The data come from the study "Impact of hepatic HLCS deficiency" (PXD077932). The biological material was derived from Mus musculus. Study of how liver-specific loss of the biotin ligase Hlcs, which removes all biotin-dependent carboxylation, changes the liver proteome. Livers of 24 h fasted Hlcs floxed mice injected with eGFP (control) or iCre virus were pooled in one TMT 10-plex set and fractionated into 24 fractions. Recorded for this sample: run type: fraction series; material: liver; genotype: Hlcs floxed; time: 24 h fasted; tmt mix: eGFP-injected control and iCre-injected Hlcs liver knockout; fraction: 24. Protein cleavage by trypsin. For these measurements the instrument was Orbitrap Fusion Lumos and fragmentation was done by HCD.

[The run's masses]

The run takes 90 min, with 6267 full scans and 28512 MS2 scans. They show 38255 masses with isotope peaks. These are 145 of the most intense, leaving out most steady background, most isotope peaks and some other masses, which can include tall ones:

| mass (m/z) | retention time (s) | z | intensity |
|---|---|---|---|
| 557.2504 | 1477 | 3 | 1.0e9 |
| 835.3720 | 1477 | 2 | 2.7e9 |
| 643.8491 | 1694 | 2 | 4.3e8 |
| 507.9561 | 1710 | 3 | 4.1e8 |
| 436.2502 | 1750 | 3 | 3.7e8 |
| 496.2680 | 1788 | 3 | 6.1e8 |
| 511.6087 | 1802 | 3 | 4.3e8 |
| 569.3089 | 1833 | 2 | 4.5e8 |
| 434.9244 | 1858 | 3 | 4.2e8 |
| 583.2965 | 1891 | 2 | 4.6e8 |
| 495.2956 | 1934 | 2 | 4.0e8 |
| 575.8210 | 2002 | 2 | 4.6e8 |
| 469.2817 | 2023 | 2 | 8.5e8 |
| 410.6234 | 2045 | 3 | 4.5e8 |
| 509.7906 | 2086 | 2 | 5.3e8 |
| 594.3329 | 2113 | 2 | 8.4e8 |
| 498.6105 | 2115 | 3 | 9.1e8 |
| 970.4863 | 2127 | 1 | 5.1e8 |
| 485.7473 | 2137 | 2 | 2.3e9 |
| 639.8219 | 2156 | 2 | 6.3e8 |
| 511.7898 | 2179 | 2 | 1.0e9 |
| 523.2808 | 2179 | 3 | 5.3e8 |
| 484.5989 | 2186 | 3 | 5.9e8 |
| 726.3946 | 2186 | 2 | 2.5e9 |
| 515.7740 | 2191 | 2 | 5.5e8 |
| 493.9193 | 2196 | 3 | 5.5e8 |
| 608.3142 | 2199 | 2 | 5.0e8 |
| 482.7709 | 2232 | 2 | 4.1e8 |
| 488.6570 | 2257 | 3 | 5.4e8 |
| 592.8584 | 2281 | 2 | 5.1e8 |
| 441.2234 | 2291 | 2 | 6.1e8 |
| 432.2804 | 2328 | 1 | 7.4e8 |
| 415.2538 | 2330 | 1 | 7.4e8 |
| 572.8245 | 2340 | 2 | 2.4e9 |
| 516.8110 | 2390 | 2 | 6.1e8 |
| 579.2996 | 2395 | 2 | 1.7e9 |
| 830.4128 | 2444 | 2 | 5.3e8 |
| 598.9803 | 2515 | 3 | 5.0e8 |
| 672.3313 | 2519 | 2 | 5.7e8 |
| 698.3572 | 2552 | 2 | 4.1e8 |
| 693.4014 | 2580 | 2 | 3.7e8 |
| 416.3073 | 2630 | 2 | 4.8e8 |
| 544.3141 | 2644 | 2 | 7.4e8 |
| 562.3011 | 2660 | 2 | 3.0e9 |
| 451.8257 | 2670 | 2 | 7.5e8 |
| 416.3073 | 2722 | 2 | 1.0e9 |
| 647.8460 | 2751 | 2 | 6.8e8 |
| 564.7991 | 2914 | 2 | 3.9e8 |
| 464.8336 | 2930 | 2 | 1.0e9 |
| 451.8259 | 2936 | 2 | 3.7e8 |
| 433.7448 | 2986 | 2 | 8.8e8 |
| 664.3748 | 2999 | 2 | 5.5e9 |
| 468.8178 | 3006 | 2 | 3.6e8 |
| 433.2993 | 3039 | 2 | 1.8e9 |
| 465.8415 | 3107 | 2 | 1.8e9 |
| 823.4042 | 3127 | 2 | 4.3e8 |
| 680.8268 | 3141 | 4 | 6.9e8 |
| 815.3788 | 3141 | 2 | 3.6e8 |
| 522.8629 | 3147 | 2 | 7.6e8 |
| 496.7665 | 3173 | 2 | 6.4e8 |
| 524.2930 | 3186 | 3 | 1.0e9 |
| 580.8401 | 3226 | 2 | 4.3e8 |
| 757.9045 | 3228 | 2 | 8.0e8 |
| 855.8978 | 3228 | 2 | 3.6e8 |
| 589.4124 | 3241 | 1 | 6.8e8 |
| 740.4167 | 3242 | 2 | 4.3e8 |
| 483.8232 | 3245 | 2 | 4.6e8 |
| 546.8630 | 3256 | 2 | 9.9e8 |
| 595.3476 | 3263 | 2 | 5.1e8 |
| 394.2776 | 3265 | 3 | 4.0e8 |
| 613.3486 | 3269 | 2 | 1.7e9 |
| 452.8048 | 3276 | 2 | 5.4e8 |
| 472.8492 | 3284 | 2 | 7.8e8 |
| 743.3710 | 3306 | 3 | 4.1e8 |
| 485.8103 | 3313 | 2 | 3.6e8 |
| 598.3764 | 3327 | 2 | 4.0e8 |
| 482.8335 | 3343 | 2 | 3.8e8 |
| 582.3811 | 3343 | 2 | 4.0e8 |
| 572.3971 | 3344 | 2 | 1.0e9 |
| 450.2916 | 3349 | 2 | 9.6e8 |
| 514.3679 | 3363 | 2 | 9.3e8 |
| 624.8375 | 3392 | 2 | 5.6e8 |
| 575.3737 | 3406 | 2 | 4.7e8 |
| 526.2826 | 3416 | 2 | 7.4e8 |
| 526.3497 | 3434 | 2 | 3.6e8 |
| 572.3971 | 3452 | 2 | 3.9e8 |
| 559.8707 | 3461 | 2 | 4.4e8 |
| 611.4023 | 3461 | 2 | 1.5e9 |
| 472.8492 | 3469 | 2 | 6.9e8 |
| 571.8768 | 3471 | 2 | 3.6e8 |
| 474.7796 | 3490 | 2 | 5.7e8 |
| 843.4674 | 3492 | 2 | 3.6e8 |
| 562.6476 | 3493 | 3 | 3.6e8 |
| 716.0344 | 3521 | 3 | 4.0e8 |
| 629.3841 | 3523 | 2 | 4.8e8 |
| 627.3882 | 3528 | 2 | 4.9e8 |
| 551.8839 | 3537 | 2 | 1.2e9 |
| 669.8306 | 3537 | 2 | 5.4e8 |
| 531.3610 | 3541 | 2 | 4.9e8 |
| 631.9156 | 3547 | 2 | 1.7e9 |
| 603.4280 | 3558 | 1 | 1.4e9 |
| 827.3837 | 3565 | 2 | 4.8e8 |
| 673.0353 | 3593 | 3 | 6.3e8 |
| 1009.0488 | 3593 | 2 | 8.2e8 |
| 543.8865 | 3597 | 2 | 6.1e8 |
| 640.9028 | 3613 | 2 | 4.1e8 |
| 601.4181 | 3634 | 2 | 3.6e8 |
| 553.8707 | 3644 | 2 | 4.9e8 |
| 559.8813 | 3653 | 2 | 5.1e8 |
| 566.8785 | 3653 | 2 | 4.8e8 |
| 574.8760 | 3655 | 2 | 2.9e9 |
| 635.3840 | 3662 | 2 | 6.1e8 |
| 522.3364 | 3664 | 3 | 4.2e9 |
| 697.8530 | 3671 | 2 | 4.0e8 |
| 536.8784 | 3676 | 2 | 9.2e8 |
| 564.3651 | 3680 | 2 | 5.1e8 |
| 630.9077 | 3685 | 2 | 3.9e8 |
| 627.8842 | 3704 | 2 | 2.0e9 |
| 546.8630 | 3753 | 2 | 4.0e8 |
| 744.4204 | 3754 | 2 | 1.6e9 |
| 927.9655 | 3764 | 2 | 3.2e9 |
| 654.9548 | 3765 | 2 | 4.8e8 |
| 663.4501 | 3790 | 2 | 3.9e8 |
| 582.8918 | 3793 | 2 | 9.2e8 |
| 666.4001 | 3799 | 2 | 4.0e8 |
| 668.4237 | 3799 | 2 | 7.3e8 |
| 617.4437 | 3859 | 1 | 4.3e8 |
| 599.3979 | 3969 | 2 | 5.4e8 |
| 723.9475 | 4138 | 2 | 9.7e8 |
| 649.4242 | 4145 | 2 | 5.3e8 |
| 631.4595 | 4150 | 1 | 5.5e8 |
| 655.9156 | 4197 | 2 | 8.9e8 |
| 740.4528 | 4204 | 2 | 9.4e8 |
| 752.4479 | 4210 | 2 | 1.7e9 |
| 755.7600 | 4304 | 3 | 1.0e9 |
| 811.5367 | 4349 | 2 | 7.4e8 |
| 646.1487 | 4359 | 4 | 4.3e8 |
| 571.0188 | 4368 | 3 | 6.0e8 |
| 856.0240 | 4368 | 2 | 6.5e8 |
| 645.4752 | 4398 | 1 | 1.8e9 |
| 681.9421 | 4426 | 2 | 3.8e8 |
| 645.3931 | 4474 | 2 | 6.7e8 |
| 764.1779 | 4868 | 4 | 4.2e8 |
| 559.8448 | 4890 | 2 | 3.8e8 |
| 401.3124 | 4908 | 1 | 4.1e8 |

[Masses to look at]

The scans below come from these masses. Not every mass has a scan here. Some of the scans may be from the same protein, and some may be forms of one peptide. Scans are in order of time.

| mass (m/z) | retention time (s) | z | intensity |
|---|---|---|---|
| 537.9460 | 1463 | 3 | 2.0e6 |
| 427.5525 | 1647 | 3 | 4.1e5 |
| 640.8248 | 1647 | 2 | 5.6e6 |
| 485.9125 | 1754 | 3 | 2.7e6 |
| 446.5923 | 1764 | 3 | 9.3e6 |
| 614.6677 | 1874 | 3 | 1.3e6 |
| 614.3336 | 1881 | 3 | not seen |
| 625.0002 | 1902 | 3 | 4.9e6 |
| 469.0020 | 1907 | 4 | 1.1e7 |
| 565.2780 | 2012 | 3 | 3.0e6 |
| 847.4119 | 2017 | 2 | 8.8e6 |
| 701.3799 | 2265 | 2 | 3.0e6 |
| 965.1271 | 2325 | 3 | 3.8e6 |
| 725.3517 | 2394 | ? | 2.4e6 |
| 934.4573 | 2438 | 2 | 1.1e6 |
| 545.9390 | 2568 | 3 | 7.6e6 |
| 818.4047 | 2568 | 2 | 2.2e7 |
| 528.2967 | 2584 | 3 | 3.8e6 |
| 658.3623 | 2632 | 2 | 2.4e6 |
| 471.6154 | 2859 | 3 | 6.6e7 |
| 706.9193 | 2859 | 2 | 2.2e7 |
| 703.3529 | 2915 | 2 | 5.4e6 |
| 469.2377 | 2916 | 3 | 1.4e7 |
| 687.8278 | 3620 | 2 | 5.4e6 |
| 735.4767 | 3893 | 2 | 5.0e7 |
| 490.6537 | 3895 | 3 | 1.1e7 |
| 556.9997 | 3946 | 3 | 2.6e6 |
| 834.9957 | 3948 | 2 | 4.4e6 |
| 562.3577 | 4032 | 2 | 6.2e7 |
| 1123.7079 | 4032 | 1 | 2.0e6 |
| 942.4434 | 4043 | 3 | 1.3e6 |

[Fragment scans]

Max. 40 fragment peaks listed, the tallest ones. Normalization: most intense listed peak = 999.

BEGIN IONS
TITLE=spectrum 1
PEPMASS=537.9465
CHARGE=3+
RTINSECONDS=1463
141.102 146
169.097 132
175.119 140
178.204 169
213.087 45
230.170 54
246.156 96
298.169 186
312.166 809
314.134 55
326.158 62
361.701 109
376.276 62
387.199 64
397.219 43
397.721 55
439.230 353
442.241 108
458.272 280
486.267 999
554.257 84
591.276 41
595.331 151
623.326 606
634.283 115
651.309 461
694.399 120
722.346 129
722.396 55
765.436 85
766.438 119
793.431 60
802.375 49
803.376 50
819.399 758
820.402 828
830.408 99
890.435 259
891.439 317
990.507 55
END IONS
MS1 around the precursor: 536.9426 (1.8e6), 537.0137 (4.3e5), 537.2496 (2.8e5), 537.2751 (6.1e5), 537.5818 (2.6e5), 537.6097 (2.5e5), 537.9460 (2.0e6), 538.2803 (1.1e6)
Peak annotations: {"141.102": "internal-AP-CO", "169.097": "internal-AP", "175.119": "y1", "213.087": "internal-PD", "312.166": "b5(2+)", "314.134": "internal-PDT", "326.158": "y5(2+)", "361.701": "b6(2+)", "387.199": "b3", "397.219": "b7(2+)", "439.230": "y3", "458.272": "a4", "486.267": "b4", "554.257": "y4", "595.331": "a5", "623.326": "b5", "634.283": "y5-NH3", "651.309": "y5", "694.399": "a6", "722.346": "y6", "722.396": "b6", "765.436": "a7", "793.431": "b7", "802.375": "y7-NH3", "803.376": "y7-NH3 M+1", "819.399": "y7", "890.435": "y8"}
Best candidate: RETVHVAPAPDTYR (prob. 99%)
Source protein: Ethanolamine-phosphate phospho-lyase (Etnppl, Q8BWU8)

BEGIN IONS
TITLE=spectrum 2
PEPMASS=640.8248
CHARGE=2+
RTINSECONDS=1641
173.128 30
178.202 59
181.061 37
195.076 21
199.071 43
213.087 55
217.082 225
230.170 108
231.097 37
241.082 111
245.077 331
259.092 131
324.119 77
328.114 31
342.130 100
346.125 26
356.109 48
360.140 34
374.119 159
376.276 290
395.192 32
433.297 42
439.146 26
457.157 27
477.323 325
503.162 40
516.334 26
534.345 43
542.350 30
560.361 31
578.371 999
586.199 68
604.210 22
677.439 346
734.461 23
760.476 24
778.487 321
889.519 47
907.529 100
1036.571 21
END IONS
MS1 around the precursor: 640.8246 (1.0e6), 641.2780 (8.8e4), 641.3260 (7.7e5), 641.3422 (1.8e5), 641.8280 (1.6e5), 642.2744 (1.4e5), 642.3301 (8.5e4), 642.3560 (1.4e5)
Peak annotations: {"213.087": "internal-ET-H2O", "217.082": "a2", "230.170": "whole tag", "231.097": "internal-ET", "241.082": "internal-EE-H2O", "245.077": "b2", "259.092": "internal-EE", "342.130": "internal-EET-H2O", "346.125": "a3", "356.109": "b3-H2O", "360.140": "internal-EET", "374.119": "b3", "376.276": "y1", "477.323": "y2", "503.162": "b4", "560.361": "y3-H2O", "578.371": "y3", "586.199": "b5-H2O", "604.210": "b5", "677.439": "y4", "760.476": "y5-H2O", "778.487": "y5", "889.519": "y6-H2O", "907.529": "y6", "1036.571": "y7"}
Best candidate: DEEETVTTK[+229.1629] (prob. 99%)
Source protein: Clathrin interactor 1 (Clint1, Q99KN9)

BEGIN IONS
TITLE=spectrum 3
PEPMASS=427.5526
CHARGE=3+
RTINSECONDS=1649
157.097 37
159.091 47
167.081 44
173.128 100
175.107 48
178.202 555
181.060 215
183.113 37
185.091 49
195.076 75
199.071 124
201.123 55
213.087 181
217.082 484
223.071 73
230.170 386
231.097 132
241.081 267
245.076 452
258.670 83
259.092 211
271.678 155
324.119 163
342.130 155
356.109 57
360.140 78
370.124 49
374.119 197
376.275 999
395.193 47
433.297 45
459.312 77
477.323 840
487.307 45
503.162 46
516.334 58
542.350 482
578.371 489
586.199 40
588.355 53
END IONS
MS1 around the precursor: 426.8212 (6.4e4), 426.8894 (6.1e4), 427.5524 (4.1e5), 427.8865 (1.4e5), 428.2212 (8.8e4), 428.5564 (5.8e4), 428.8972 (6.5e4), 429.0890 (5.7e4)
Same neutral mass as scan 2, at another charge and at about the same time. Shared peaks include scan 2's b2, b3, b4, y1, y2 and y3.
Peak annotations: {"173.128": "internal-TV-CO", "183.113": "internal-TV-H2O", "201.123": "internal-TV", "213.087": "internal-ET-H2O", "217.082": "a2", "230.170": "whole tag", "231.097": "internal-ET", "241.081": "internal-EE-H2O", "245.076": "b2", "259.092": "internal-EE", "342.130": "internal-EET-H2O", "356.109": "b3-H2O", "360.140": "internal-EET", "374.119": "b3", "376.275": "y1", "459.312": "y2-H2O", "477.323": "y2", "503.162": "b4", "578.371": "y3", "586.199": "b5-H2O"}
Best candidate: DEEETVTTK[+229.1629] (prob. 99%)
Source protein: Clathrin interactor 1 (Clint1, Q99KN9)

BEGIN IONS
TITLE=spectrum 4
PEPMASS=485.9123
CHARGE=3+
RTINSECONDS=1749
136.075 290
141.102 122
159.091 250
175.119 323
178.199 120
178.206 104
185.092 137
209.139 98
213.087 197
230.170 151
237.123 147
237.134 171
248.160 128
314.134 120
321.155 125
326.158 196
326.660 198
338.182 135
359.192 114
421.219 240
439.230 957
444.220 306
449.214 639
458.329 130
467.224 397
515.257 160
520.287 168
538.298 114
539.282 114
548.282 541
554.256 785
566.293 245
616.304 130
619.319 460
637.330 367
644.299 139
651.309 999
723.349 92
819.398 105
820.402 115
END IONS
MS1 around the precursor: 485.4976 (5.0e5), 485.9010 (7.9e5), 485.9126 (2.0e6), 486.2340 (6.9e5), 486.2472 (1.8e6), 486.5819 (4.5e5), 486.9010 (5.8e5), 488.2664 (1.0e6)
Relative to scan 1, this peptide measures about 156.10 Da lighter. Recurring here: scan 1's y1, y3, y4, y5, y5(2+) and y7. Moved by the same mass: that scan's b5 to 467.224 (b4 here), b6 to 566.293 (b5 here), b7 to 637.330 (b6 here).
Peak annotations: {"136.075": "immonium Y", "175.119": "y1", "209.139": "internal-VH-CO", "213.087": "b2-H2O", "237.134": "internal-VH", "314.134": "internal-PDT", "321.155": "y2-NH3", "326.158": "y5(2+)", "338.182": "y2", "421.219": "y3-H2O", "439.230": "y3", "449.214": "b4-H2O", "467.224": "b4", "538.298": "a5", "548.282": "b5-H2O", "554.256": "y4", "566.293": "b5", "619.319": "b6-H2O", "637.330": "b6", "651.309": "y5", "819.398": "y7"}
Best candidate: ETVHVAPAPDTYR (prob. 99%)
Source protein: Ethanolamine-phosphate phospho-lyase (Etnppl, Q8BWU8)

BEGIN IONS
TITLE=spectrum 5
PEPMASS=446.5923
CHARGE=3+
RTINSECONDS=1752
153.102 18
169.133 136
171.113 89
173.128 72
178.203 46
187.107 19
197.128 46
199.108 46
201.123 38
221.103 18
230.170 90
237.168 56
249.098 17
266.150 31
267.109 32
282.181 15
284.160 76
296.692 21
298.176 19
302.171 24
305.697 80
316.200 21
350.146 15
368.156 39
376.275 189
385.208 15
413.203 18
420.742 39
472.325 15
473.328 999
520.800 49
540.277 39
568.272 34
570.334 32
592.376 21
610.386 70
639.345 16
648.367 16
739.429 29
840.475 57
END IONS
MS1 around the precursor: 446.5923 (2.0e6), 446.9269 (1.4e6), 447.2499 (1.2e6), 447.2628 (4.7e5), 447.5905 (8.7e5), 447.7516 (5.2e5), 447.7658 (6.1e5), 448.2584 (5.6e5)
Peak annotations: {"169.133": "internal-PV-CO", "171.113": "a2", "173.128": "internal-SI-CO", "187.107": "internal-VS", "197.128": "internal-PV", "199.108": "b2", "201.123": "internal-SI", "230.170": "whole tag", "237.168": "y2(2+)", "249.098": "internal-EH-H2O", "266.150": "internal-PVS-H2O", "267.109": "internal-EH", "284.160": "internal-PVS", "298.176": "b3", "302.171": "internal-SIT", "305.697": "y3(2+)", "350.146": "internal-TEH-H2O", "368.156": "internal-TEH", "376.275": "y1", "385.208": "b4", "420.742": "y5(2+)", "473.328": "y2", "520.800": "y7(2+)", "570.334": "y8(2+)", "592.376": "y3-H2O", "610.386": "y3", "739.429": "y4", "840.475": "y5"}
Best candidate: TPVSITEHPK[+229.1629] (prob. 99%)
Source protein: Cytoplasmic dynein 1 heavy chain 1 (Dync1h1, Q9JHU4)

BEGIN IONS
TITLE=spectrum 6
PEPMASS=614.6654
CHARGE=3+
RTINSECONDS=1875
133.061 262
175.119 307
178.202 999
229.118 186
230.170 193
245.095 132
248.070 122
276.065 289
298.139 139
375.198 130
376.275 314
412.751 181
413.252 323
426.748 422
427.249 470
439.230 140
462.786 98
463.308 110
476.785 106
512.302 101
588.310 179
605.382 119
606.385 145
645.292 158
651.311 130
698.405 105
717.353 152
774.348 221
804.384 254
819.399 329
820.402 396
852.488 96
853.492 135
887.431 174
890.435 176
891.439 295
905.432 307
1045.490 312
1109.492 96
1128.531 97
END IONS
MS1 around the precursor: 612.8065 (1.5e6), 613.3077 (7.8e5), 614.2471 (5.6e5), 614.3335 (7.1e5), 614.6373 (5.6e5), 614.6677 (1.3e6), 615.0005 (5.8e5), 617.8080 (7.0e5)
Peak annotations: {"175.119": "y1", "230.170": "whole tag", "426.748": "b5(2+)", "427.249": "b5(2+) M+1", "439.230": "y3", "651.311": "y5", "698.405": "b4-NH3", "819.399": "y7", "820.402": "y7 M+1", "852.488": "b5", "853.492": "b5 M+1", "890.435": "y8", "891.439": "y8 M+1"}
Best candidate: [+229.1629]-RETVHVAPAPDTYR selected as M+1 (prob. 75%) or something else (prob. 25%)
Source protein: Ethanolamine-phosphate phospho-lyase (Etnppl, Q8BWU8), if the peptide is right

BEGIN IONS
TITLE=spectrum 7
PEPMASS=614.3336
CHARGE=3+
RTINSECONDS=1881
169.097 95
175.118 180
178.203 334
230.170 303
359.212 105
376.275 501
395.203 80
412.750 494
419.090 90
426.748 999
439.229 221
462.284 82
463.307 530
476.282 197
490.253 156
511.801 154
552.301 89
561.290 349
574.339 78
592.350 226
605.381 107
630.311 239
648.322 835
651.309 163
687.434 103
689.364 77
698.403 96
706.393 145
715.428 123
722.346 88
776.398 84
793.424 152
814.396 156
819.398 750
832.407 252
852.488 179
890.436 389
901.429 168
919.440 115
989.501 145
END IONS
Relative to scan 1, this peptide measures about 229.16 Da heavier. The peaks in common include scan 1's y1, y3, y5, y6, y7 and y8. Shifted by that mass, divided by the ion's charge: that scan's b4 to 715.428, b5 to 852.488, b5(2+) to 426.748, b6(2+) to 476.282, b7(2+) to 511.801.
Peak annotations: {"175.118": "y1", "230.170": "whole tag", "426.748": "b5(2+)", "439.229": "y3", "476.282": "b6(2+)", "511.801": "b7(2+)", "651.309": "y5", "687.434": "a4", "698.403": "b4-NH3", "715.428": "b4", "722.346": "y6", "819.398": "y7", "852.488": "b5", "890.436": "y8", "989.501": "y9"}
Best candidate: [+229.1629]-RETVHVAPAPDTYR (prob. 99%)
Source protein: Ethanolamine-phosphate phospho-lyase (Etnppl, Q8BWU8)

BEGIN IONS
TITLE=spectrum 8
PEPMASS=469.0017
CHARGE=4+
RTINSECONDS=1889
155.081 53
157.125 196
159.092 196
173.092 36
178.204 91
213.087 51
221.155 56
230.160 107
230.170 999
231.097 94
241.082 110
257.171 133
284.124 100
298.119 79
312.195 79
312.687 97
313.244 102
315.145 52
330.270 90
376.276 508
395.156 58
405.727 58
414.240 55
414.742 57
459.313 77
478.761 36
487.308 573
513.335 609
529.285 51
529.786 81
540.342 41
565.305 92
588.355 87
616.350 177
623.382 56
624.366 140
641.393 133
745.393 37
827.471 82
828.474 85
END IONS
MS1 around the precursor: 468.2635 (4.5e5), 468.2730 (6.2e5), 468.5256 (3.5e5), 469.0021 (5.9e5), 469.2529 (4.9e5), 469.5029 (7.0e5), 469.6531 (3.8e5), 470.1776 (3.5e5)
Peak annotations: {"155.081": "internal-AT-H2O", "159.092": "immonium W", "173.092": "internal-AT", "213.087": "internal-TE-H2O", "230.170": "whole tag", "231.097": "internal-TE", "257.171": "y2(2+)", "312.687": "y3-NH3(2+)", "315.145": "internal-WQ", "330.270": "a1", "376.276": "y1", "405.727": "y4-NH3(2+)", "414.240": "y4(2+)", "414.742": "y4(2+) M+1", "459.313": "a2", "478.761": "y5(2+)", "487.308": "b2", "513.335": "y2", "529.285": "y6(2+)", "588.355": "a3", "616.350": "b3", "623.382": "y3-H2O", "624.366": "y3-NH3", "641.393": "y3", "745.393": "b4", "827.471": "y4", "828.474": "y4 M+1"}
Best candidate: K[+229.1629]EEEATEWQHK[+229.1629] (prob. 95%)
Source protein: Radixin (Rdx, P26043)

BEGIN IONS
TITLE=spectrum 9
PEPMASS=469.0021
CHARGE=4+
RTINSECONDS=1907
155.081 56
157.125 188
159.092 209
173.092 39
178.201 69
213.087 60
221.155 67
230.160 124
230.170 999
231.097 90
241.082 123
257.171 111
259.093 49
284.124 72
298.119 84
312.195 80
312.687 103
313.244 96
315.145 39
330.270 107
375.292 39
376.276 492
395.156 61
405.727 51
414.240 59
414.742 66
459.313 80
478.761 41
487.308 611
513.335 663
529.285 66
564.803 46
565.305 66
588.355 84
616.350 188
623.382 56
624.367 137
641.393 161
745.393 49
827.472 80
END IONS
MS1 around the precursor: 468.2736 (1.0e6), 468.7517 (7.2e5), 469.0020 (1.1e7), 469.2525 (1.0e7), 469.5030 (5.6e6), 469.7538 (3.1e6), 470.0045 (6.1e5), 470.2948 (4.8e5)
The same precursor as scan 8 and at about the same time. Recurring here: scan 8's y1, y2, y2(2+), y3, y4, y4(2+), y5(2+) and y6(2+).
Peak annotations: {"155.081": "internal-AT-H2O", "159.092": "immonium W", "173.092": "internal-AT", "213.087": "internal-TE-H2O", "230.170": "whole tag", "231.097": "internal-TE", "241.082": "internal-EE-H2O", "257.171": "y2(2+)", "259.093": "internal-EE", "312.687": "y3-NH3(2+)", "315.145": "internal-WQ", "330.270": "a1", "376.276": "y1", "405.727": "y4-NH3(2+)", "414.240": "y4(2+)", "459.313": "a2", "478.761": "y5(2+)", "487.308": "b2", "513.335": "y2", "529.285": "y6(2+)", "564.803": "y7(2+)", "588.355": "a3", "616.350": "b3", "623.382": "y3-H2O", "624.367": "y3-NH3", "641.393": "y3", "745.393": "b4", "827.472": "y4"}
Best candidate: K[+229.1629]EEEATEWQHK[+229.1629] (prob. 98%)
Source protein: Radixin (Rdx, P26043)

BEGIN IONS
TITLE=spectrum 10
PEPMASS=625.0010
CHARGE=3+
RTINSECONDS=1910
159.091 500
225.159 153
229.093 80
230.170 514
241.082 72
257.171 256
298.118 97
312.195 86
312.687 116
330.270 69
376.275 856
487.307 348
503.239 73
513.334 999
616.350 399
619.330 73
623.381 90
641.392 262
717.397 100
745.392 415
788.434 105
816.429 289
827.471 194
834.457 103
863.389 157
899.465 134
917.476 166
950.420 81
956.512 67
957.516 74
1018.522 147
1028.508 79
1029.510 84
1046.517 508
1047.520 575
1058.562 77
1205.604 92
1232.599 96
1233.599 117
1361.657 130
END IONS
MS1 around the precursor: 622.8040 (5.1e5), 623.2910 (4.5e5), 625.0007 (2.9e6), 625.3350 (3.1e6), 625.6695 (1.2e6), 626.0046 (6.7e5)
The same neutral mass as scan 9, in a different charge state and at about the same time. Recurring here: that scan's b2, b3, b4, y1, y2, y2(2+), y3 and y4.
Peak annotations: {"159.091": "immonium W", "230.170": "whole tag", "257.171": "y2(2+)", "312.687": "y3-NH3(2+)", "330.270": "a1", "376.275": "y1", "487.307": "b2", "513.334": "y2", "616.350": "b3", "623.381": "y3-H2O", "641.392": "y3", "717.397": "a4", "745.392": "b4", "788.434": "a5", "816.429": "b5", "827.471": "y4", "899.465": "b6-H2O", "917.476": "b6", "956.512": "y5", "957.516": "y5 M+1", "1018.522": "a7", "1028.508": "b7-H2O", "1029.510": "b7-H2O M+1", "1046.517": "b7", "1047.520": "b7 M+1", "1232.599": "b8", "1233.599": "b8 M+1"}
Best candidate: K[+229.1629]EEEATEWQHK[+229.1629] (prob. 65%) or [+229.1629]-KEEEATEWQHK[+229.1629] (prob. 30%)
Source protein: Radixin (Rdx, P26043)

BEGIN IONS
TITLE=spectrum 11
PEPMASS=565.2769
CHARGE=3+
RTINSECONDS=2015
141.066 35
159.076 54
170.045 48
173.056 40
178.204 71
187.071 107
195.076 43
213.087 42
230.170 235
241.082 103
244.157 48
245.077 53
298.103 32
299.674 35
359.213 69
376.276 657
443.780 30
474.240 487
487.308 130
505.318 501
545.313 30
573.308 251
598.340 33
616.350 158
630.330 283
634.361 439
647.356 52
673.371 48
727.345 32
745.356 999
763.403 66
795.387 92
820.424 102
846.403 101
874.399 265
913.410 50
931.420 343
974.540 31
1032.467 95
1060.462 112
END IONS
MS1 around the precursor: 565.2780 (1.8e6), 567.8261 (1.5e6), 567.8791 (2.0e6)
Peak annotations: {"159.076": "internal-EG-CO", "173.056": "internal-GD", "187.071": "internal-EG", "230.170": "whole tag", "244.157": "y2-H2O(2+)", "245.077": "internal-DE", "359.213": "b1", "376.276": "y1", "474.240": "b2", "487.308": "y2-H2O", "505.318": "y2", "545.313": "a3", "573.308": "b3", "616.350": "y3-H2O", "630.330": "b4", "634.361": "y3", "727.345": "b5-H2O", "745.356": "b5", "763.403": "y4", "820.424": "y5", "846.403": "a6", "874.399": "b6", "913.410": "b7-H2O", "931.420": "b7", "1032.467": "a8", "1060.462": "b8"}
Best candidate: [+229.1629]-EDVGDEGEEEK[+229.1629] (prob. 99%)
Source protein: Cytoplasmic dynein 1 heavy chain 1 (Dync1h1, Q9JHU4)

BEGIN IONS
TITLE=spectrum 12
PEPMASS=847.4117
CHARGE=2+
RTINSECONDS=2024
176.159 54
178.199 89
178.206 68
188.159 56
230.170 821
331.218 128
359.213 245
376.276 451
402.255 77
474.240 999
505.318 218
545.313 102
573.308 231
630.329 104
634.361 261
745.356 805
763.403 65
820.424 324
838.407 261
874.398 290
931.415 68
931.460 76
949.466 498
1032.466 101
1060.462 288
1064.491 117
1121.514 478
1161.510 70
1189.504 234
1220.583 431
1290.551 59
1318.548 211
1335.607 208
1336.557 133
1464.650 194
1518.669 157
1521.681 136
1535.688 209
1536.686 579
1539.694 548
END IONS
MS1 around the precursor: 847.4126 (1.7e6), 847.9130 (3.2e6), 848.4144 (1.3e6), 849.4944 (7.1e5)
The same neutral mass as scan 11, in a different charge state and at about the same time. The peaks in common include scan 11's b6, b7, b8, y1, y2, y3, y4 and y5.
Peak annotations: {"230.170": "whole tag", "331.218": "a1", "359.213": "b1", "376.276": "y1", "474.240": "b2", "505.318": "y2", "545.313": "a3", "573.308": "b3", "630.329": "b4", "634.361": "y3", "745.356": "b5", "763.403": "y4", "820.424": "y5", "838.407": "prec-H2O(2+)", "874.398": "b6", "931.415": "b7", "931.460": "y6-H2O", "949.466": "y6", "1032.466": "a8", "1060.462": "b8", "1064.491": "y7", "1121.514": "y8", "1161.510": "a9", "1189.504": "b9", "1220.583": "y9", "1290.551": "a10", "1318.548": "b10", "1335.607": "y10"}
Best candidate: [+229.1629]-EDVGDEGEEEK[+229.1629] (prob. 99%)
Source protein: Cytoplasmic dynein 1 heavy chain 1 (Dync1h1, Q9JHU4)

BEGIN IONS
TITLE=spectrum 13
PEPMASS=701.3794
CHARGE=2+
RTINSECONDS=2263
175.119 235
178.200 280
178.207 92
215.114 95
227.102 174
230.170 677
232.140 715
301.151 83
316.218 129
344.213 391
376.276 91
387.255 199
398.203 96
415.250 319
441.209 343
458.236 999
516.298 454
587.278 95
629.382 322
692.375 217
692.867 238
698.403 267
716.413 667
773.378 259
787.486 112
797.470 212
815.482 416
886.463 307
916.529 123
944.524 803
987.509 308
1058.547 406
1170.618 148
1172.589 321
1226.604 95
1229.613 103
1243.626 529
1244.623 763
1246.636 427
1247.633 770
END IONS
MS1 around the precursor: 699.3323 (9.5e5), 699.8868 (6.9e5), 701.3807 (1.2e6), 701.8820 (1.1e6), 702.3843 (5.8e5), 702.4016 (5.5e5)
Peak annotations: {"175.119": "y1", "215.114": "y2-NH3", "227.102": "internal-EP", "230.170": "whole tag", "232.140": "y2", "316.218": "a1", "344.213": "b1", "387.255": "a2", "415.250": "b2", "441.209": "y4-NH3", "458.236": "y4", "516.298": "b3", "587.278": "y5", "629.382": "b4", "692.375": "prec-H2O(2+)", "692.867": "prec-NH3(2+)", "698.403": "b5-H2O", "716.413": "b5", "773.378": "y7", "787.486": "a6", "797.470": "b6-H2O", "815.482": "b6", "886.463": "y8", "916.529": "a7", "944.524": "b7", "987.509": "y9", "1058.547": "y10", "1170.618": "b9"}
Best candidate: [+229.1629]-NATLSVEPEGR (prob. 99%)
Source protein: Acyl-coenzyme A thioesterase 2, mitochondrial (Acot2, Q9QYR9)

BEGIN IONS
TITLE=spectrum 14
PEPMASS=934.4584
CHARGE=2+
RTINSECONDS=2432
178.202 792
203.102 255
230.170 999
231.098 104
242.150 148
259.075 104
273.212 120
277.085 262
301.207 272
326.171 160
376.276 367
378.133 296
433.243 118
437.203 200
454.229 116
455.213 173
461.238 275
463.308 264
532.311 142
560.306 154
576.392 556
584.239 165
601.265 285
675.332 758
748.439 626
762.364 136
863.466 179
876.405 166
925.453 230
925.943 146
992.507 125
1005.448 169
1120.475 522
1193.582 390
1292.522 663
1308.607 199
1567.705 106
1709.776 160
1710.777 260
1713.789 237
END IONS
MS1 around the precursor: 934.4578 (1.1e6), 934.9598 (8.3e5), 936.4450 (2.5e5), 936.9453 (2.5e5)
Peak annotations: {"230.170": "whole tag", "273.212": "a1", "301.207": "b1", "376.276": "y1", "433.243": "a2", "461.238": "b2", "463.308": "y2", "532.311": "a3", "560.306": "b3", "576.392": "y3", "675.332": "b4", "748.439": "y5", "762.364": "b5", "863.466": "y6", "876.405": "b6", "925.453": "prec-H2O(2+)", "925.943": "prec-NH3(2+)", "992.507": "y7", "1005.448": "b7", "1120.475": "b8", "1193.582": "y9", "1292.522": "b10", "1308.607": "y10", "1567.705": "y12"}
Best candidate: [+229.1629]-AC[+57.0215]VDSNEN[+0.9840]GDLSK[+229.1629] (prob. 99%)
Source protein: Tripeptidyl-peptidase 2 (Tpp2, Q64514)

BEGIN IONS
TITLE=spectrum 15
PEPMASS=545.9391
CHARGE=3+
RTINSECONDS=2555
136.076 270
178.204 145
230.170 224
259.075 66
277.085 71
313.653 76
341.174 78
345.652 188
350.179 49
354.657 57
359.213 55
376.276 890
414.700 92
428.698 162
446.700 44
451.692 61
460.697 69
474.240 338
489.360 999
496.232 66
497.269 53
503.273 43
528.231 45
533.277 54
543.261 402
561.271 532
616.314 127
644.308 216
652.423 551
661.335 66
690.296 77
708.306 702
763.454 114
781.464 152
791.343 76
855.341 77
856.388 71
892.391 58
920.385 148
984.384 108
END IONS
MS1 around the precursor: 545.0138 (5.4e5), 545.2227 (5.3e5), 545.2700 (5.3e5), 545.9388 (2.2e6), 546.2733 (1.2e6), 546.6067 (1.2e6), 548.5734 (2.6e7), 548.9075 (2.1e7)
Peak annotations: {"136.076": "immonium Y", "230.170": "whole tag", "259.075": "internal-M[+15.9949]E-H2O", "277.085": "internal-M[+15.9949]E", "359.213": "b1", "376.276": "y1", "474.240": "b2", "489.360": "y2", "533.277": "a3", "543.261": "b3-H2O", "561.271": "b3", "644.308": "b4-CH4SO", "652.423": "y3", "690.296": "b4-H2O", "708.306": "b4", "763.454": "y4-H2O", "781.464": "y4", "791.343": "b5-CH4SO", "855.341": "b5", "920.385": "b6-CH4SO", "984.384": "b6"}
Best candidate: [+229.1629]-EDSM[+15.9949]M[+15.9949]EYLK[+229.1629] (prob. 99%)
Source protein: Radixin (Rdx, P26043)

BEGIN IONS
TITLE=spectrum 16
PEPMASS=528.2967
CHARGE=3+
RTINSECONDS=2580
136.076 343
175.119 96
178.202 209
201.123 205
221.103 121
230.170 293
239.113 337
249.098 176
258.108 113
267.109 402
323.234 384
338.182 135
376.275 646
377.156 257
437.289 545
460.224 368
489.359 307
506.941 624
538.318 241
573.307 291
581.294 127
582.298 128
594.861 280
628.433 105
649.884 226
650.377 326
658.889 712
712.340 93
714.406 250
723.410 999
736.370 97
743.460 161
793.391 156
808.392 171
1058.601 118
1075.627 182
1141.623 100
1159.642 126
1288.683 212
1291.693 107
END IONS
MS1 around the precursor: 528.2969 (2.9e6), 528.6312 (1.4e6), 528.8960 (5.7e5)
Peak annotations: {"201.123": "internal-IS", "230.170": "whole tag", "239.113": "a2", "249.098": "b2-H2O", "258.108": "internal-EQ", "267.109": "b2", "323.234": "y3(2+)", "376.275": "y1", "377.156": "b3-H2O", "437.289": "y5(2+)", "489.359": "y2", "538.318": "y7(2+)", "594.861": "y8(2+)", "628.433": "y3-NH3", "649.884": "y9-H2O(2+)", "650.377": "y9-NH3(2+)", "658.889": "y9(2+)", "714.406": "y10-H2O(2+)", "723.410": "y10(2+)", "743.460": "y4-NH3", "1058.601": "y7-NH3", "1075.627": "y7"}
Best candidate: HEQISDLDRLK[+229.1629] (prob. 99%)
Source protein: Tripeptidyl-peptidase 2 (Tpp2, Q64514)

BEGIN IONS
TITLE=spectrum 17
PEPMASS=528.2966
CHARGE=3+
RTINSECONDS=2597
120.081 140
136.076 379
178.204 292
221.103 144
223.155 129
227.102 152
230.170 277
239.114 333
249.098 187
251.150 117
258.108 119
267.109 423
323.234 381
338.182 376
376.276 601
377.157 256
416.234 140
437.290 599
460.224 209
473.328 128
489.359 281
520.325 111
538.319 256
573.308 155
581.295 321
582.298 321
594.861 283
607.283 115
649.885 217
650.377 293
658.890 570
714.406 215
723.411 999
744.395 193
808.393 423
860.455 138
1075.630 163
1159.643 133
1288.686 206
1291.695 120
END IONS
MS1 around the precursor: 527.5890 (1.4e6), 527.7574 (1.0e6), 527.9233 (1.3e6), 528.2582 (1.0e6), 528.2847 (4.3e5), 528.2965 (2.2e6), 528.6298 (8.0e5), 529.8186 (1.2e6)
Same precursor as scan 16 and at about the same time. The peaks in common include scan 16's y2, y3(2+), y5(2+), y7, y7(2+), y8(2+), y9(2+) and y10(2+).
Peak annotations: {"230.170": "whole tag", "239.114": "a2", "249.098": "b2-H2O", "258.108": "internal-EQ", "267.109": "b2", "323.234": "y3(2+)", "376.276": "y1", "377.157": "b3-H2O", "437.290": "y5(2+)", "489.359": "y2", "538.319": "y7(2+)", "594.861": "y8(2+)", "649.885": "y9-H2O(2+)", "650.377": "y9-NH3(2+)", "658.890": "y9(2+)", "714.406": "y10-H2O(2+)", "723.411": "y10(2+)", "1075.630": "y7"}
Best candidate: HEQISDLDRLK[+229.1629] (prob. 99%)
Source protein: Tripeptidyl-peptidase 2 (Tpp2, Q64514)

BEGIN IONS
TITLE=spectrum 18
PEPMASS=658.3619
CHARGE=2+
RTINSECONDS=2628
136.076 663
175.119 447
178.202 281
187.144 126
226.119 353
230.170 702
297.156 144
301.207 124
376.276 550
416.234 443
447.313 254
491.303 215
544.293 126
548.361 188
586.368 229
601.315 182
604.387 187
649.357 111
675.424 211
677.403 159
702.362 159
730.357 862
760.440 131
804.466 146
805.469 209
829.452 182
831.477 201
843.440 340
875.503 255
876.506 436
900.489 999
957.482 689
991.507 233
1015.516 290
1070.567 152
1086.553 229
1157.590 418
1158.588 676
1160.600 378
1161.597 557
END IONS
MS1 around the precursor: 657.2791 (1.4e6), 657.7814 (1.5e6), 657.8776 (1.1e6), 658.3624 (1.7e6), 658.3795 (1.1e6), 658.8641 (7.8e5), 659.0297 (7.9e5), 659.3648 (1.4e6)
Peak annotations: {"175.119": "y1", "230.170": "whole tag", "301.207": "b1", "416.234": "b2", "544.293": "b4", "586.368": "y5", "601.315": "b5", "649.357": "prec-H2O(2+)", "702.362": "a6", "730.357": "b6", "829.452": "y8", "843.440": "b7", "900.489": "y9", "957.482": "b8", "1015.516": "y10", "1070.567": "b9"}
Best candidate: [+229.1629]-ADAGGELNLAR (prob. 99%)
Source protein: Acyl-coenzyme A thioesterase 2, mitochondrial (Acot2, Q9QYR9)

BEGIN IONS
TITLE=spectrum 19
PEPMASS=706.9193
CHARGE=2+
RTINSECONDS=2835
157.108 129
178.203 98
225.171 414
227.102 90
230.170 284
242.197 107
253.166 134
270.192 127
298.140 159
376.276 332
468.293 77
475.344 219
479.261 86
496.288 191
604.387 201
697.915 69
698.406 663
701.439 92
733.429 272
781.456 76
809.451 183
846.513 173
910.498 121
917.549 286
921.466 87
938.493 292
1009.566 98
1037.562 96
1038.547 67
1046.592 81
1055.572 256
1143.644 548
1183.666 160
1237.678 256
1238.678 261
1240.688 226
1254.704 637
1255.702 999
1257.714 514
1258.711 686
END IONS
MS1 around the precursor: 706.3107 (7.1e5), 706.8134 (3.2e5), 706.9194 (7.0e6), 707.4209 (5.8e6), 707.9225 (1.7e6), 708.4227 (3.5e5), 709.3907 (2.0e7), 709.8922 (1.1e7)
Peak annotations: {"230.170": "whole tag", "376.276": "y1", "475.344": "y2", "604.387": "y3", "697.915": "prec-H2O(2+)", "698.406": "prec-NH3(2+)", "781.456": "a4", "809.451": "b4", "910.498": "a5", "921.466": "b5-NH3", "938.493": "b5", "1009.566": "a6", "1037.562": "b6"}
Best candidate: [+229.1629]-FFEREVK[+229.1629] (prob. 75%) or something else (prob. 25%)
Source protein: Cytoplasmic dynein 1 heavy chain 1 (Dync1h1, Q9JHU4), if the peptide is right

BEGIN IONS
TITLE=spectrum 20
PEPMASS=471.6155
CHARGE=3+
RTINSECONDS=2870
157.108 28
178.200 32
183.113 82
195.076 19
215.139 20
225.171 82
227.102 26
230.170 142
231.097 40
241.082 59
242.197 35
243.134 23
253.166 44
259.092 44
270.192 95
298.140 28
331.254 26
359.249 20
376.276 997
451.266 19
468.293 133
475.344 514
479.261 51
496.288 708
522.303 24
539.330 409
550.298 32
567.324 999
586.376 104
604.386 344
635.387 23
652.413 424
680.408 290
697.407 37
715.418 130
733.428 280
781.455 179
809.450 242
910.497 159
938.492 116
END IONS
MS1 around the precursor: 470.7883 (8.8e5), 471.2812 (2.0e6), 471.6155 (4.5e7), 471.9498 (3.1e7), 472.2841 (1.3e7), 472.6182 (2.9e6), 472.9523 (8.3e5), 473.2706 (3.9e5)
Peak annotations: {"230.170": "whole tag", "231.097": "internal-EE-CO", "241.082": "internal-EE-H2O", "259.092": "internal-EE", "359.249": "y1-NH3", "376.276": "y1", "475.344": "y2", "586.376": "y3-H2O", "604.386": "y3", "652.413": "a3", "680.408": "b3", "715.418": "y4-H2O", "733.428": "y4", "781.455": "a4", "809.450": "b4", "910.497": "a5", "938.492": "b5"}
Best candidate: [+229.1629]-FFREEVK[+229.1629] (prob. 40%) or [+229.1629]-FFEREVK[+229.1629] (prob. 35%) or something else (prob. 25%)

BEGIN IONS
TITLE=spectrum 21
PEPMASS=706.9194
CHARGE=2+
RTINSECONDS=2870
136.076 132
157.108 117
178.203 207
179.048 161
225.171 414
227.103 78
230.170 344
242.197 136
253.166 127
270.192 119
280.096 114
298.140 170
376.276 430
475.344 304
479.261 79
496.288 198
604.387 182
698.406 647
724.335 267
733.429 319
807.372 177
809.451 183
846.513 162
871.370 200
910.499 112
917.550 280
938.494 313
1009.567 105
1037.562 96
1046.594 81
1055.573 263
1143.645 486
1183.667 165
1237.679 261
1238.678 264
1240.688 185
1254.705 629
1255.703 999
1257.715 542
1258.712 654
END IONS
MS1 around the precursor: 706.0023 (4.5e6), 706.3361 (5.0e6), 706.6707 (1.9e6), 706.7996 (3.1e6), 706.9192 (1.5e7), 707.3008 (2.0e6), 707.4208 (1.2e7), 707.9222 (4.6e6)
Peak annotations: {"230.170": "whole tag", "376.276": "y1", "475.344": "y2", "604.387": "y3", "698.406": "prec-NH3(2+)", "809.451": "b4", "910.499": "a5", "938.494": "b5", "1009.567": "a6", "1037.562": "b6"}
Best candidate: [+229.1629]-FFEREVK[+229.1629] (prob. 80%) or something else (prob. 20%)
Source protein: Cytoplasmic dynein 1 heavy chain 1 (Dync1h1, Q9JHU4), if the peptide is right

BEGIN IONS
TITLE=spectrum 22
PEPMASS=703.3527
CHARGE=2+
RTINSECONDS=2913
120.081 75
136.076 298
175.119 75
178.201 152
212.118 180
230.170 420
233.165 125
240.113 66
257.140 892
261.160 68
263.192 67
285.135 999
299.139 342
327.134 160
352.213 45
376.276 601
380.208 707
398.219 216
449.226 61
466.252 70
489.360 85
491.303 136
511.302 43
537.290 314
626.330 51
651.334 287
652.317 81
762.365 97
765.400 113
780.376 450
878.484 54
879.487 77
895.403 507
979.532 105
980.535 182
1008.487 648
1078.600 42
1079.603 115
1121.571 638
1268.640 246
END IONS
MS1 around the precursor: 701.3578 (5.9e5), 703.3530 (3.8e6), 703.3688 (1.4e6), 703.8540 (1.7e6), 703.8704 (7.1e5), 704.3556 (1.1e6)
Peak annotations: {"120.081": "immonium F", "230.170": "whole tag", "233.165": "internal-FI-CO", "257.140": "a2", "261.160": "internal-FI", "285.135": "b2", "376.276": "y1", "380.208": "b3-H2O", "398.219": "b3", "491.303": "y2", "511.302": "b4", "626.330": "b5", "651.334": "y3", "762.365": "y4-H2O", "780.376": "y4", "895.403": "y5", "1008.487": "y6", "1121.571": "y7", "1268.640": "y8"}
Best candidate: HFILDEC[+57.0215]DK[+229.1629] (prob. 99%)
Source protein: Spliceosome RNA helicase Ddx39b (Ddx39b, Q9Z1N5)

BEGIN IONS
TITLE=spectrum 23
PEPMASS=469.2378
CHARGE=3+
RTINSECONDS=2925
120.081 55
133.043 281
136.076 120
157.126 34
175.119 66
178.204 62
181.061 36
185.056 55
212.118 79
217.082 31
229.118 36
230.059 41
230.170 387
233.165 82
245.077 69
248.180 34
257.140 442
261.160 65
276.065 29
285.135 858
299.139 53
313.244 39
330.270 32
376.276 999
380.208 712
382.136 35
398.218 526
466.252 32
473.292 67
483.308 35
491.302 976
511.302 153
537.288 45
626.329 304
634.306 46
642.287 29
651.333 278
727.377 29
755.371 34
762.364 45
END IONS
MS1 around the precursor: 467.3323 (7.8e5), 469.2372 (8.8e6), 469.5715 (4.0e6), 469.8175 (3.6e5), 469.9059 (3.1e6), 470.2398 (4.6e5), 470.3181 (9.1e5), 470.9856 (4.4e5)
The same neutral mass as scan 22, at another charge and at about the same time. Shared peaks include that scan's b2, b3, b4, b5, y1, y2 and y3.
Peak annotations: {"120.081": "immonium F", "133.043": "immonium C(cam)", "217.082": "internal-DE-CO", "229.118": "internal-LD", "230.170": "whole tag", "233.165": "internal-FI-CO", "245.077": "internal-DE", "257.140": "a2", "261.160": "internal-FI", "276.065": "internal-C[+57.0215]D", "285.135": "b2", "376.276": "y1", "380.208": "b3-H2O", "398.218": "b3", "473.292": "y2-H2O", "483.308": "a4", "491.302": "y2", "511.302": "b4", "626.329": "b5", "634.306": "y3-NH3", "651.333": "y3", "727.377": "a6", "755.371": "b6", "762.364": "y4-H2O"}
Best candidate: HFILDEC[+57.0215]DK[+229.1629] (prob. 99%)
Source protein: Spliceosome RNA helicase Ddx39b (Ddx39b, Q9Z1N5)

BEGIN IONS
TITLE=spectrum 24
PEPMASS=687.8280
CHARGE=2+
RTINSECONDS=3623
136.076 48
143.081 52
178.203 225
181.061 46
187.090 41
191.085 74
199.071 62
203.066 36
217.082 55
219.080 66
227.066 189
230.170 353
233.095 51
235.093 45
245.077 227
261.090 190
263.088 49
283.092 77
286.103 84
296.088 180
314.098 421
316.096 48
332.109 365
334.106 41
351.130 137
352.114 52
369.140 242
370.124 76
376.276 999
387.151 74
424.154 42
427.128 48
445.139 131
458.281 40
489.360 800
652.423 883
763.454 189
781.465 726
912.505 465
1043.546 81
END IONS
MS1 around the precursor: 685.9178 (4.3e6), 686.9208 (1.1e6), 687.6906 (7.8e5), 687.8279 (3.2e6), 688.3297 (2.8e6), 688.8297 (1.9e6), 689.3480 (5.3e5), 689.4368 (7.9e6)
Against scan 15, this peptide measures about 261.15 Da lighter. Recurring here: that scan's y1, y2, y3 and y4.
Peak annotations: {"136.076": "immonium Y", "191.085": "internal-SM-CO", "203.066": "internal-DS", "217.082": "a2", "219.080": "internal-SM", "227.066": "b2-H2O", "230.170": "whole tag", "233.095": "internal-ME-CO", "235.093": "internal-MM-CO", "245.077": "b2", "261.090": "internal-ME", "263.088": "internal-MM", "314.098": "b3-H2O", "316.096": "internal-DSM-H2O", "332.109": "b3", "334.106": "internal-DSM", "376.276": "y1", "424.154": "internal-MEY", "445.139": "b4-H2O", "489.360": "y2", "652.423": "y3", "763.454": "y4-H2O", "781.465": "y4", "912.505": "y5", "1043.546": "y6"}
Best candidate: EDSMMEYLK[+229.1629] (prob. 99%)
Source protein: Radixin (Rdx, P26043)

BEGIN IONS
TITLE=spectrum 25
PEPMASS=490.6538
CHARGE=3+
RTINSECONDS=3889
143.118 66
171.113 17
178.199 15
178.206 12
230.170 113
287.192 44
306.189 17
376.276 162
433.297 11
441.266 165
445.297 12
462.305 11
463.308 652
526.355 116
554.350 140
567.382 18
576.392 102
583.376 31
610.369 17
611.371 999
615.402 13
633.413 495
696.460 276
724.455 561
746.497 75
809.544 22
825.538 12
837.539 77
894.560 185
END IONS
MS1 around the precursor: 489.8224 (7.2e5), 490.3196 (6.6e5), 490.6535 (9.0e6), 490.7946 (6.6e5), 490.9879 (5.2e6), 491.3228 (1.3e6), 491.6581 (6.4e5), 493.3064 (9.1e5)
Peak annotations: {"143.118": "internal-GI-CO", "171.113": "internal-GI", "230.170": "whole tag", "287.192": "b1", "376.276": "y1", "441.266": "b3", "445.297": "y2-H2O", "463.308": "y2", "526.355": "a4", "554.350": "b4", "576.392": "y3", "583.376": "y10-H2O(2+)", "611.371": "b5", "615.402": "y4-H2O", "633.413": "y4", "696.460": "a6", "724.455": "b6", "746.497": "y5", "809.544": "a7", "837.539": "b7", "894.560": "b8"}
Best candidate: [+229.1629]-GPGIGLLGISK[+229.1629] (prob. 99%)
Source protein: Acyl-coenzyme A thioesterase 2, mitochondrial (Acot2, Q9QYR9) (or a close relative)

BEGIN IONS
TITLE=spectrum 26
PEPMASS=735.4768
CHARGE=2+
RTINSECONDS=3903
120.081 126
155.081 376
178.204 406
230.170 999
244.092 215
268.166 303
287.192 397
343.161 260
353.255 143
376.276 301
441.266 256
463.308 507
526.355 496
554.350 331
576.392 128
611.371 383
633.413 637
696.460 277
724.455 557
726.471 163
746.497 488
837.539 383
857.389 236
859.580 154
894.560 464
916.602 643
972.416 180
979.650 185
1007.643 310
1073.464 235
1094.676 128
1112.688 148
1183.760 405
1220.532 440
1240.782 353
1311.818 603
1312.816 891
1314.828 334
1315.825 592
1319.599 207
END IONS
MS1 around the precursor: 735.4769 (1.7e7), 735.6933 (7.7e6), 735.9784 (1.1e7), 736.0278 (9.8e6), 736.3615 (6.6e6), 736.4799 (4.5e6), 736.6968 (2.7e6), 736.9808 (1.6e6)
Same neutral mass as scan 25, at another charge and at about the same time. Shared peaks include that scan's b6, b7, b8, y1, y2, y3, y4 and y5.
Peak annotations: {"155.081": "internal-PG", "230.170": "whole tag", "268.166": "internal-PGI", "287.192": "b1", "376.276": "y1", "441.266": "b3", "463.308": "y2", "526.355": "a4", "554.350": "b4", "576.392": "y3", "611.371": "b5", "633.413": "y4", "696.460": "a6", "724.455": "b6", "726.471": "prec-H2O(2+)", "746.497": "y5", "837.539": "b7", "859.580": "y6", "894.560": "b8", "916.602": "y7", "979.650": "a9", "1007.643": "b9", "1094.676": "b10", "1183.760": "y10"}
Best candidate: [+229.1629]-GPGIGLLGISK[+229.1629] (prob. 99%)
Source protein: Acyl-coenzyme A thioesterase 2, mitochondrial (Acot2, Q9QYR9) (or a close relative)

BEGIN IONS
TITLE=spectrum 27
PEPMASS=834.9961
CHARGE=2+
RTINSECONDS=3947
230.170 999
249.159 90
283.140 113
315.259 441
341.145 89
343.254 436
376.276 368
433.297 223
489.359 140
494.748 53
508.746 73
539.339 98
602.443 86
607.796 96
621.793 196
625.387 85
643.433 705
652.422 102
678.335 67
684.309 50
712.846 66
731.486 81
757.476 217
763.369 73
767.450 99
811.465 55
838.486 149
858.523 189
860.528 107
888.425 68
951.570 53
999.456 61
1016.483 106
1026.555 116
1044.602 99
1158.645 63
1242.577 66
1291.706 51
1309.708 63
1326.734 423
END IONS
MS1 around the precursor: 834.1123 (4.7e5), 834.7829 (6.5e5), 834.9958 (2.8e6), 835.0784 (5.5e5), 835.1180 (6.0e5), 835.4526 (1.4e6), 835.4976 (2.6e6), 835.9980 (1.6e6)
Peak annotations: {"230.170": "whole tag", "283.140": "internal-PAN", "315.259": "a1", "343.254": "b1", "376.276": "y1", "433.297": "y2", "625.387": "b4", "643.433": "y4", "684.309": "internal-PANWTN", "757.476": "y5", "811.465": "b5", "858.523": "y6", "1026.555": "b7", "1044.602": "y7", "1158.645": "y8", "1309.708": "y10-NH3", "1326.734": "y10"}
Best candidate: [+229.1629]-IPANWTNPLGK[+229.1629] (prob. 99%)
Source protein: Tripeptidyl-peptidase 2 (Tpp2, Q64514)

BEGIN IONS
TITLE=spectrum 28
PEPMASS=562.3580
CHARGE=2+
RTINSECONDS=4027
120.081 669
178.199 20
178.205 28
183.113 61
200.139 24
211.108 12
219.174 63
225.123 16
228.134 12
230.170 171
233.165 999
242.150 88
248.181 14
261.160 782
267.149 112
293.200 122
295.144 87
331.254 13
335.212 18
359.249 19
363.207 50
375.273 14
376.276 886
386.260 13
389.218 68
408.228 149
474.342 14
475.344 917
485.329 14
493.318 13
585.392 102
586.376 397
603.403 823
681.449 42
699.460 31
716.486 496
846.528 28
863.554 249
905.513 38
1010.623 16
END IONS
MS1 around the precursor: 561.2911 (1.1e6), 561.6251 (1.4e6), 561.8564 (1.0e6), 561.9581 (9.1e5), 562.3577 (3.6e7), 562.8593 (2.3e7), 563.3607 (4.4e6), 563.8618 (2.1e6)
Peak annotations: {"120.081": "immonium F", "200.139": "internal-QV-CO", "228.134": "internal-QV", "230.170": "whole tag", "233.165": "a2", "242.150": "internal-LQ", "261.160": "b2", "267.149": "internal-FF-CO", "295.144": "internal-FF", "359.249": "y1-NH3", "376.276": "y1", "389.218": "internal-FLQ", "408.228": "b3", "475.344": "y2", "585.392": "y3-H2O", "586.376": "y3-NH3", "603.403": "y3", "699.460": "y4-NH3", "716.486": "y4", "846.528": "y5-NH3", "863.554": "y5", "1010.623": "y6"}
Best candidate: LFFLQVK[+229.1629] (prob. 99%)
Source protein: Radixin (Rdx, P26043) (or a close relative)

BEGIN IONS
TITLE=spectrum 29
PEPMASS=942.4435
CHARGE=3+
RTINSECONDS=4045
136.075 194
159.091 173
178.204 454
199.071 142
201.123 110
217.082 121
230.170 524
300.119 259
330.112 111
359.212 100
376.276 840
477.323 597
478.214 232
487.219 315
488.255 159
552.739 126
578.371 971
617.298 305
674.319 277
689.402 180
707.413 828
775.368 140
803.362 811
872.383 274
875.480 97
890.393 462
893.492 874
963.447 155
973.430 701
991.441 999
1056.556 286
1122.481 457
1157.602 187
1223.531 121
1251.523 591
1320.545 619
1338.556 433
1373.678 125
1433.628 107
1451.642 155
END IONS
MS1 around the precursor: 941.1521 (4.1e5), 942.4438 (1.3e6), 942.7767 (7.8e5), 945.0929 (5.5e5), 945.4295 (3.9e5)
Peak annotations: {"136.075": "immonium Y", "159.091": "immonium W", "199.071": "internal-ES-H2O", "201.123": "internal-SL", "217.082": "internal-ES", "230.170": "whole tag", "359.212": "b1", "376.276": "y1", "477.323": "y2", "488.255": "b2", "578.371": "y3", "617.298": "b3", "674.319": "b4", "689.402": "y4-H2O", "707.413": "y4", "775.368": "a5", "803.362": "b5", "872.383": "b6-H2O", "875.480": "y5-H2O", "890.393": "b6", "893.492": "y5", "963.447": "a7", "973.430": "b7-H2O", "991.441": "b7", "1056.556": "y6", "1122.481": "b8", "1157.602": "y7", "1223.531": "a9", "1251.523": "b9", "1320.545": "b10-H2O", "1338.556": "b10", "1373.678": "y9", "1433.628": "b11-H2O", "1451.642": "b11"}
Best candidate: [+229.1629]-EEEGESTMESLSETYWETTK[+229.1629] selected as M+1 (prob. 99%)
Source protein: Tripeptidyl-peptidase 2 (Tpp2, Q64514)

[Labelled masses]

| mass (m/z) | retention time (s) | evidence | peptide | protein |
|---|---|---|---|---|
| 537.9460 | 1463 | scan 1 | RETVHVAPAPDTYR | Etnppl |
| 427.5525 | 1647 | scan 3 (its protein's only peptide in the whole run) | DEEETVTTK[+229.1629] | Clint1 (rests on one peptide) |
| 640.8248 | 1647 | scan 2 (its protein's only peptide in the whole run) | DEEETVTTK[+229.1629] | Clint1 (rests on one peptide) |
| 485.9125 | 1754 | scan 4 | ETVHVAPAPDTYR | Etnppl |
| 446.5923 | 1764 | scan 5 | TPVSITEHPK[+229.1629] | Dync1h1 |
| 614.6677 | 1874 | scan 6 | [+229.1629]-RETVHVAPAPDTYR selected as M+1 (uncertain) | Etnppl, if the peptide is right |
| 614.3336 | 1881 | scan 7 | [+229.1629]-RETVHVAPAPDTYR | Etnppl |
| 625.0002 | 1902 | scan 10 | K[+229.1629]EEEATEWQHK[+229.1629] (site uncertain) | Rdx |
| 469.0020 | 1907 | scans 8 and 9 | K[+229.1629]EEEATEWQHK[+229.1629] | Rdx |
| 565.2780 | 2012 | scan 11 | [+229.1629]-EDVGDEGEEEK[+229.1629] | Dync1h1 |
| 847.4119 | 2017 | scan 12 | [+229.1629]-EDVGDEGEEEK[+229.1629] | Dync1h1 |
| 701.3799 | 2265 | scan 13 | [+229.1629]-NATLSVEPEGR | Acot2 |
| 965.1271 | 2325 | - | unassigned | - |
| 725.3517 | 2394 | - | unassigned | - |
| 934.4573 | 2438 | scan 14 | [+229.1629]-AC[+57.0215]VDSNEN[+0.9840]GDLSK[+229.1629] | Tpp2 |
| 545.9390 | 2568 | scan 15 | [+229.1629]-EDSM[+15.9949]M[+15.9949]EYLK[+229.1629] | Rdx |
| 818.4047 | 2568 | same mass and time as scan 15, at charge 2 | [+229.1629]-EDSM[+15.9949]M[+15.9949]EYLK[+229.1629] | Rdx |
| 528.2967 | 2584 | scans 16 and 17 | HEQISDLDRLK[+229.1629] | Tpp2 |
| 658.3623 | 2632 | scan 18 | [+229.1629]-ADAGGELNLAR | Acot2 |
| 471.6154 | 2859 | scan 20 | [+229.1629]-FFREEVK[+229.1629] (only a guess) | - |
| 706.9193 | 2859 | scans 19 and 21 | [+229.1629]-FFEREVK[+229.1629] (uncertain) | Dync1h1, if the peptide is right |
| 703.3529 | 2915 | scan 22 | HFILDEC[+57.0215]DK[+229.1629] | Ddx39b |
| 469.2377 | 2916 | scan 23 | HFILDEC[+57.0215]DK[+229.1629] | Ddx39b |
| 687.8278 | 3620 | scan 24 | EDSMMEYLK[+229.1629] | Rdx |
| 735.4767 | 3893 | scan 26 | [+229.1629]-GPGIGLLGISK[+229.1629] | Acot2 (or a close relative) |
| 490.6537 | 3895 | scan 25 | [+229.1629]-GPGIGLLGISK[+229.1629] | Acot2 (or a close relative) |
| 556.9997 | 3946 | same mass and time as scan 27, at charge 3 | [+229.1629]-IPANWTNPLGK[+229.1629] | Tpp2 |
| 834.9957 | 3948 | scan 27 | [+229.1629]-IPANWTNPLGK[+229.1629] | Tpp2 |
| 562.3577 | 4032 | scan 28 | LFFLQVK[+229.1629] | Rdx (or a close relative) |
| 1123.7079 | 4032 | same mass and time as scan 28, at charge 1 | LFFLQVK[+229.1629] | Rdx (or a close relative) |
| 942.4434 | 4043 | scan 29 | [+229.1629]-EEEGESTMESLSETYWETTK[+229.1629] selected as M+1 | Tpp2 |

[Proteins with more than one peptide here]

- Scans 1, 4 and 7: 2 peptides of Ethanolamine-phosphate phospho-lyase (Etnppl, Q8BWU8). These scans cover residues 162-175 of its 499 residues. Scan 6 may belong here too.
- Scans 5, 11 and 12: 2 peptides of Cytoplasmic dynein 1 heavy chain 1 (Dync1h1, Q9JHU4). These scans cover residues 84-94 and 1686-1695 of its 4644 residues. Scans 19 and 21 may belong here too.
- Scans 8, 9, 10, 15, 24 and 28: 3 peptides of Radixin (Rdx, P26043). These scans cover residues 101-107, 185-193 and 438-448 of its 583 residues. 1 of the peptides could also come from a close relative.
- Scans 13, 18, 25 and 26: 3 peptides of Acyl-coenzyme A thioesterase 2, mitochondrial (Acot2, Q9QYR9). These scans cover residues 43-53, 95-105 and 264-274 of its 453 residues. 1 of the peptides could also come from a close relative.
- Scans 14, 16, 17, 27 and 29: 4 peptides of Tripeptidyl-peptidase 2 (Tpp2, Q64514). These scans cover residues 99-109, 208-220, 894-904 and 1166-1185 of its 1262 residues.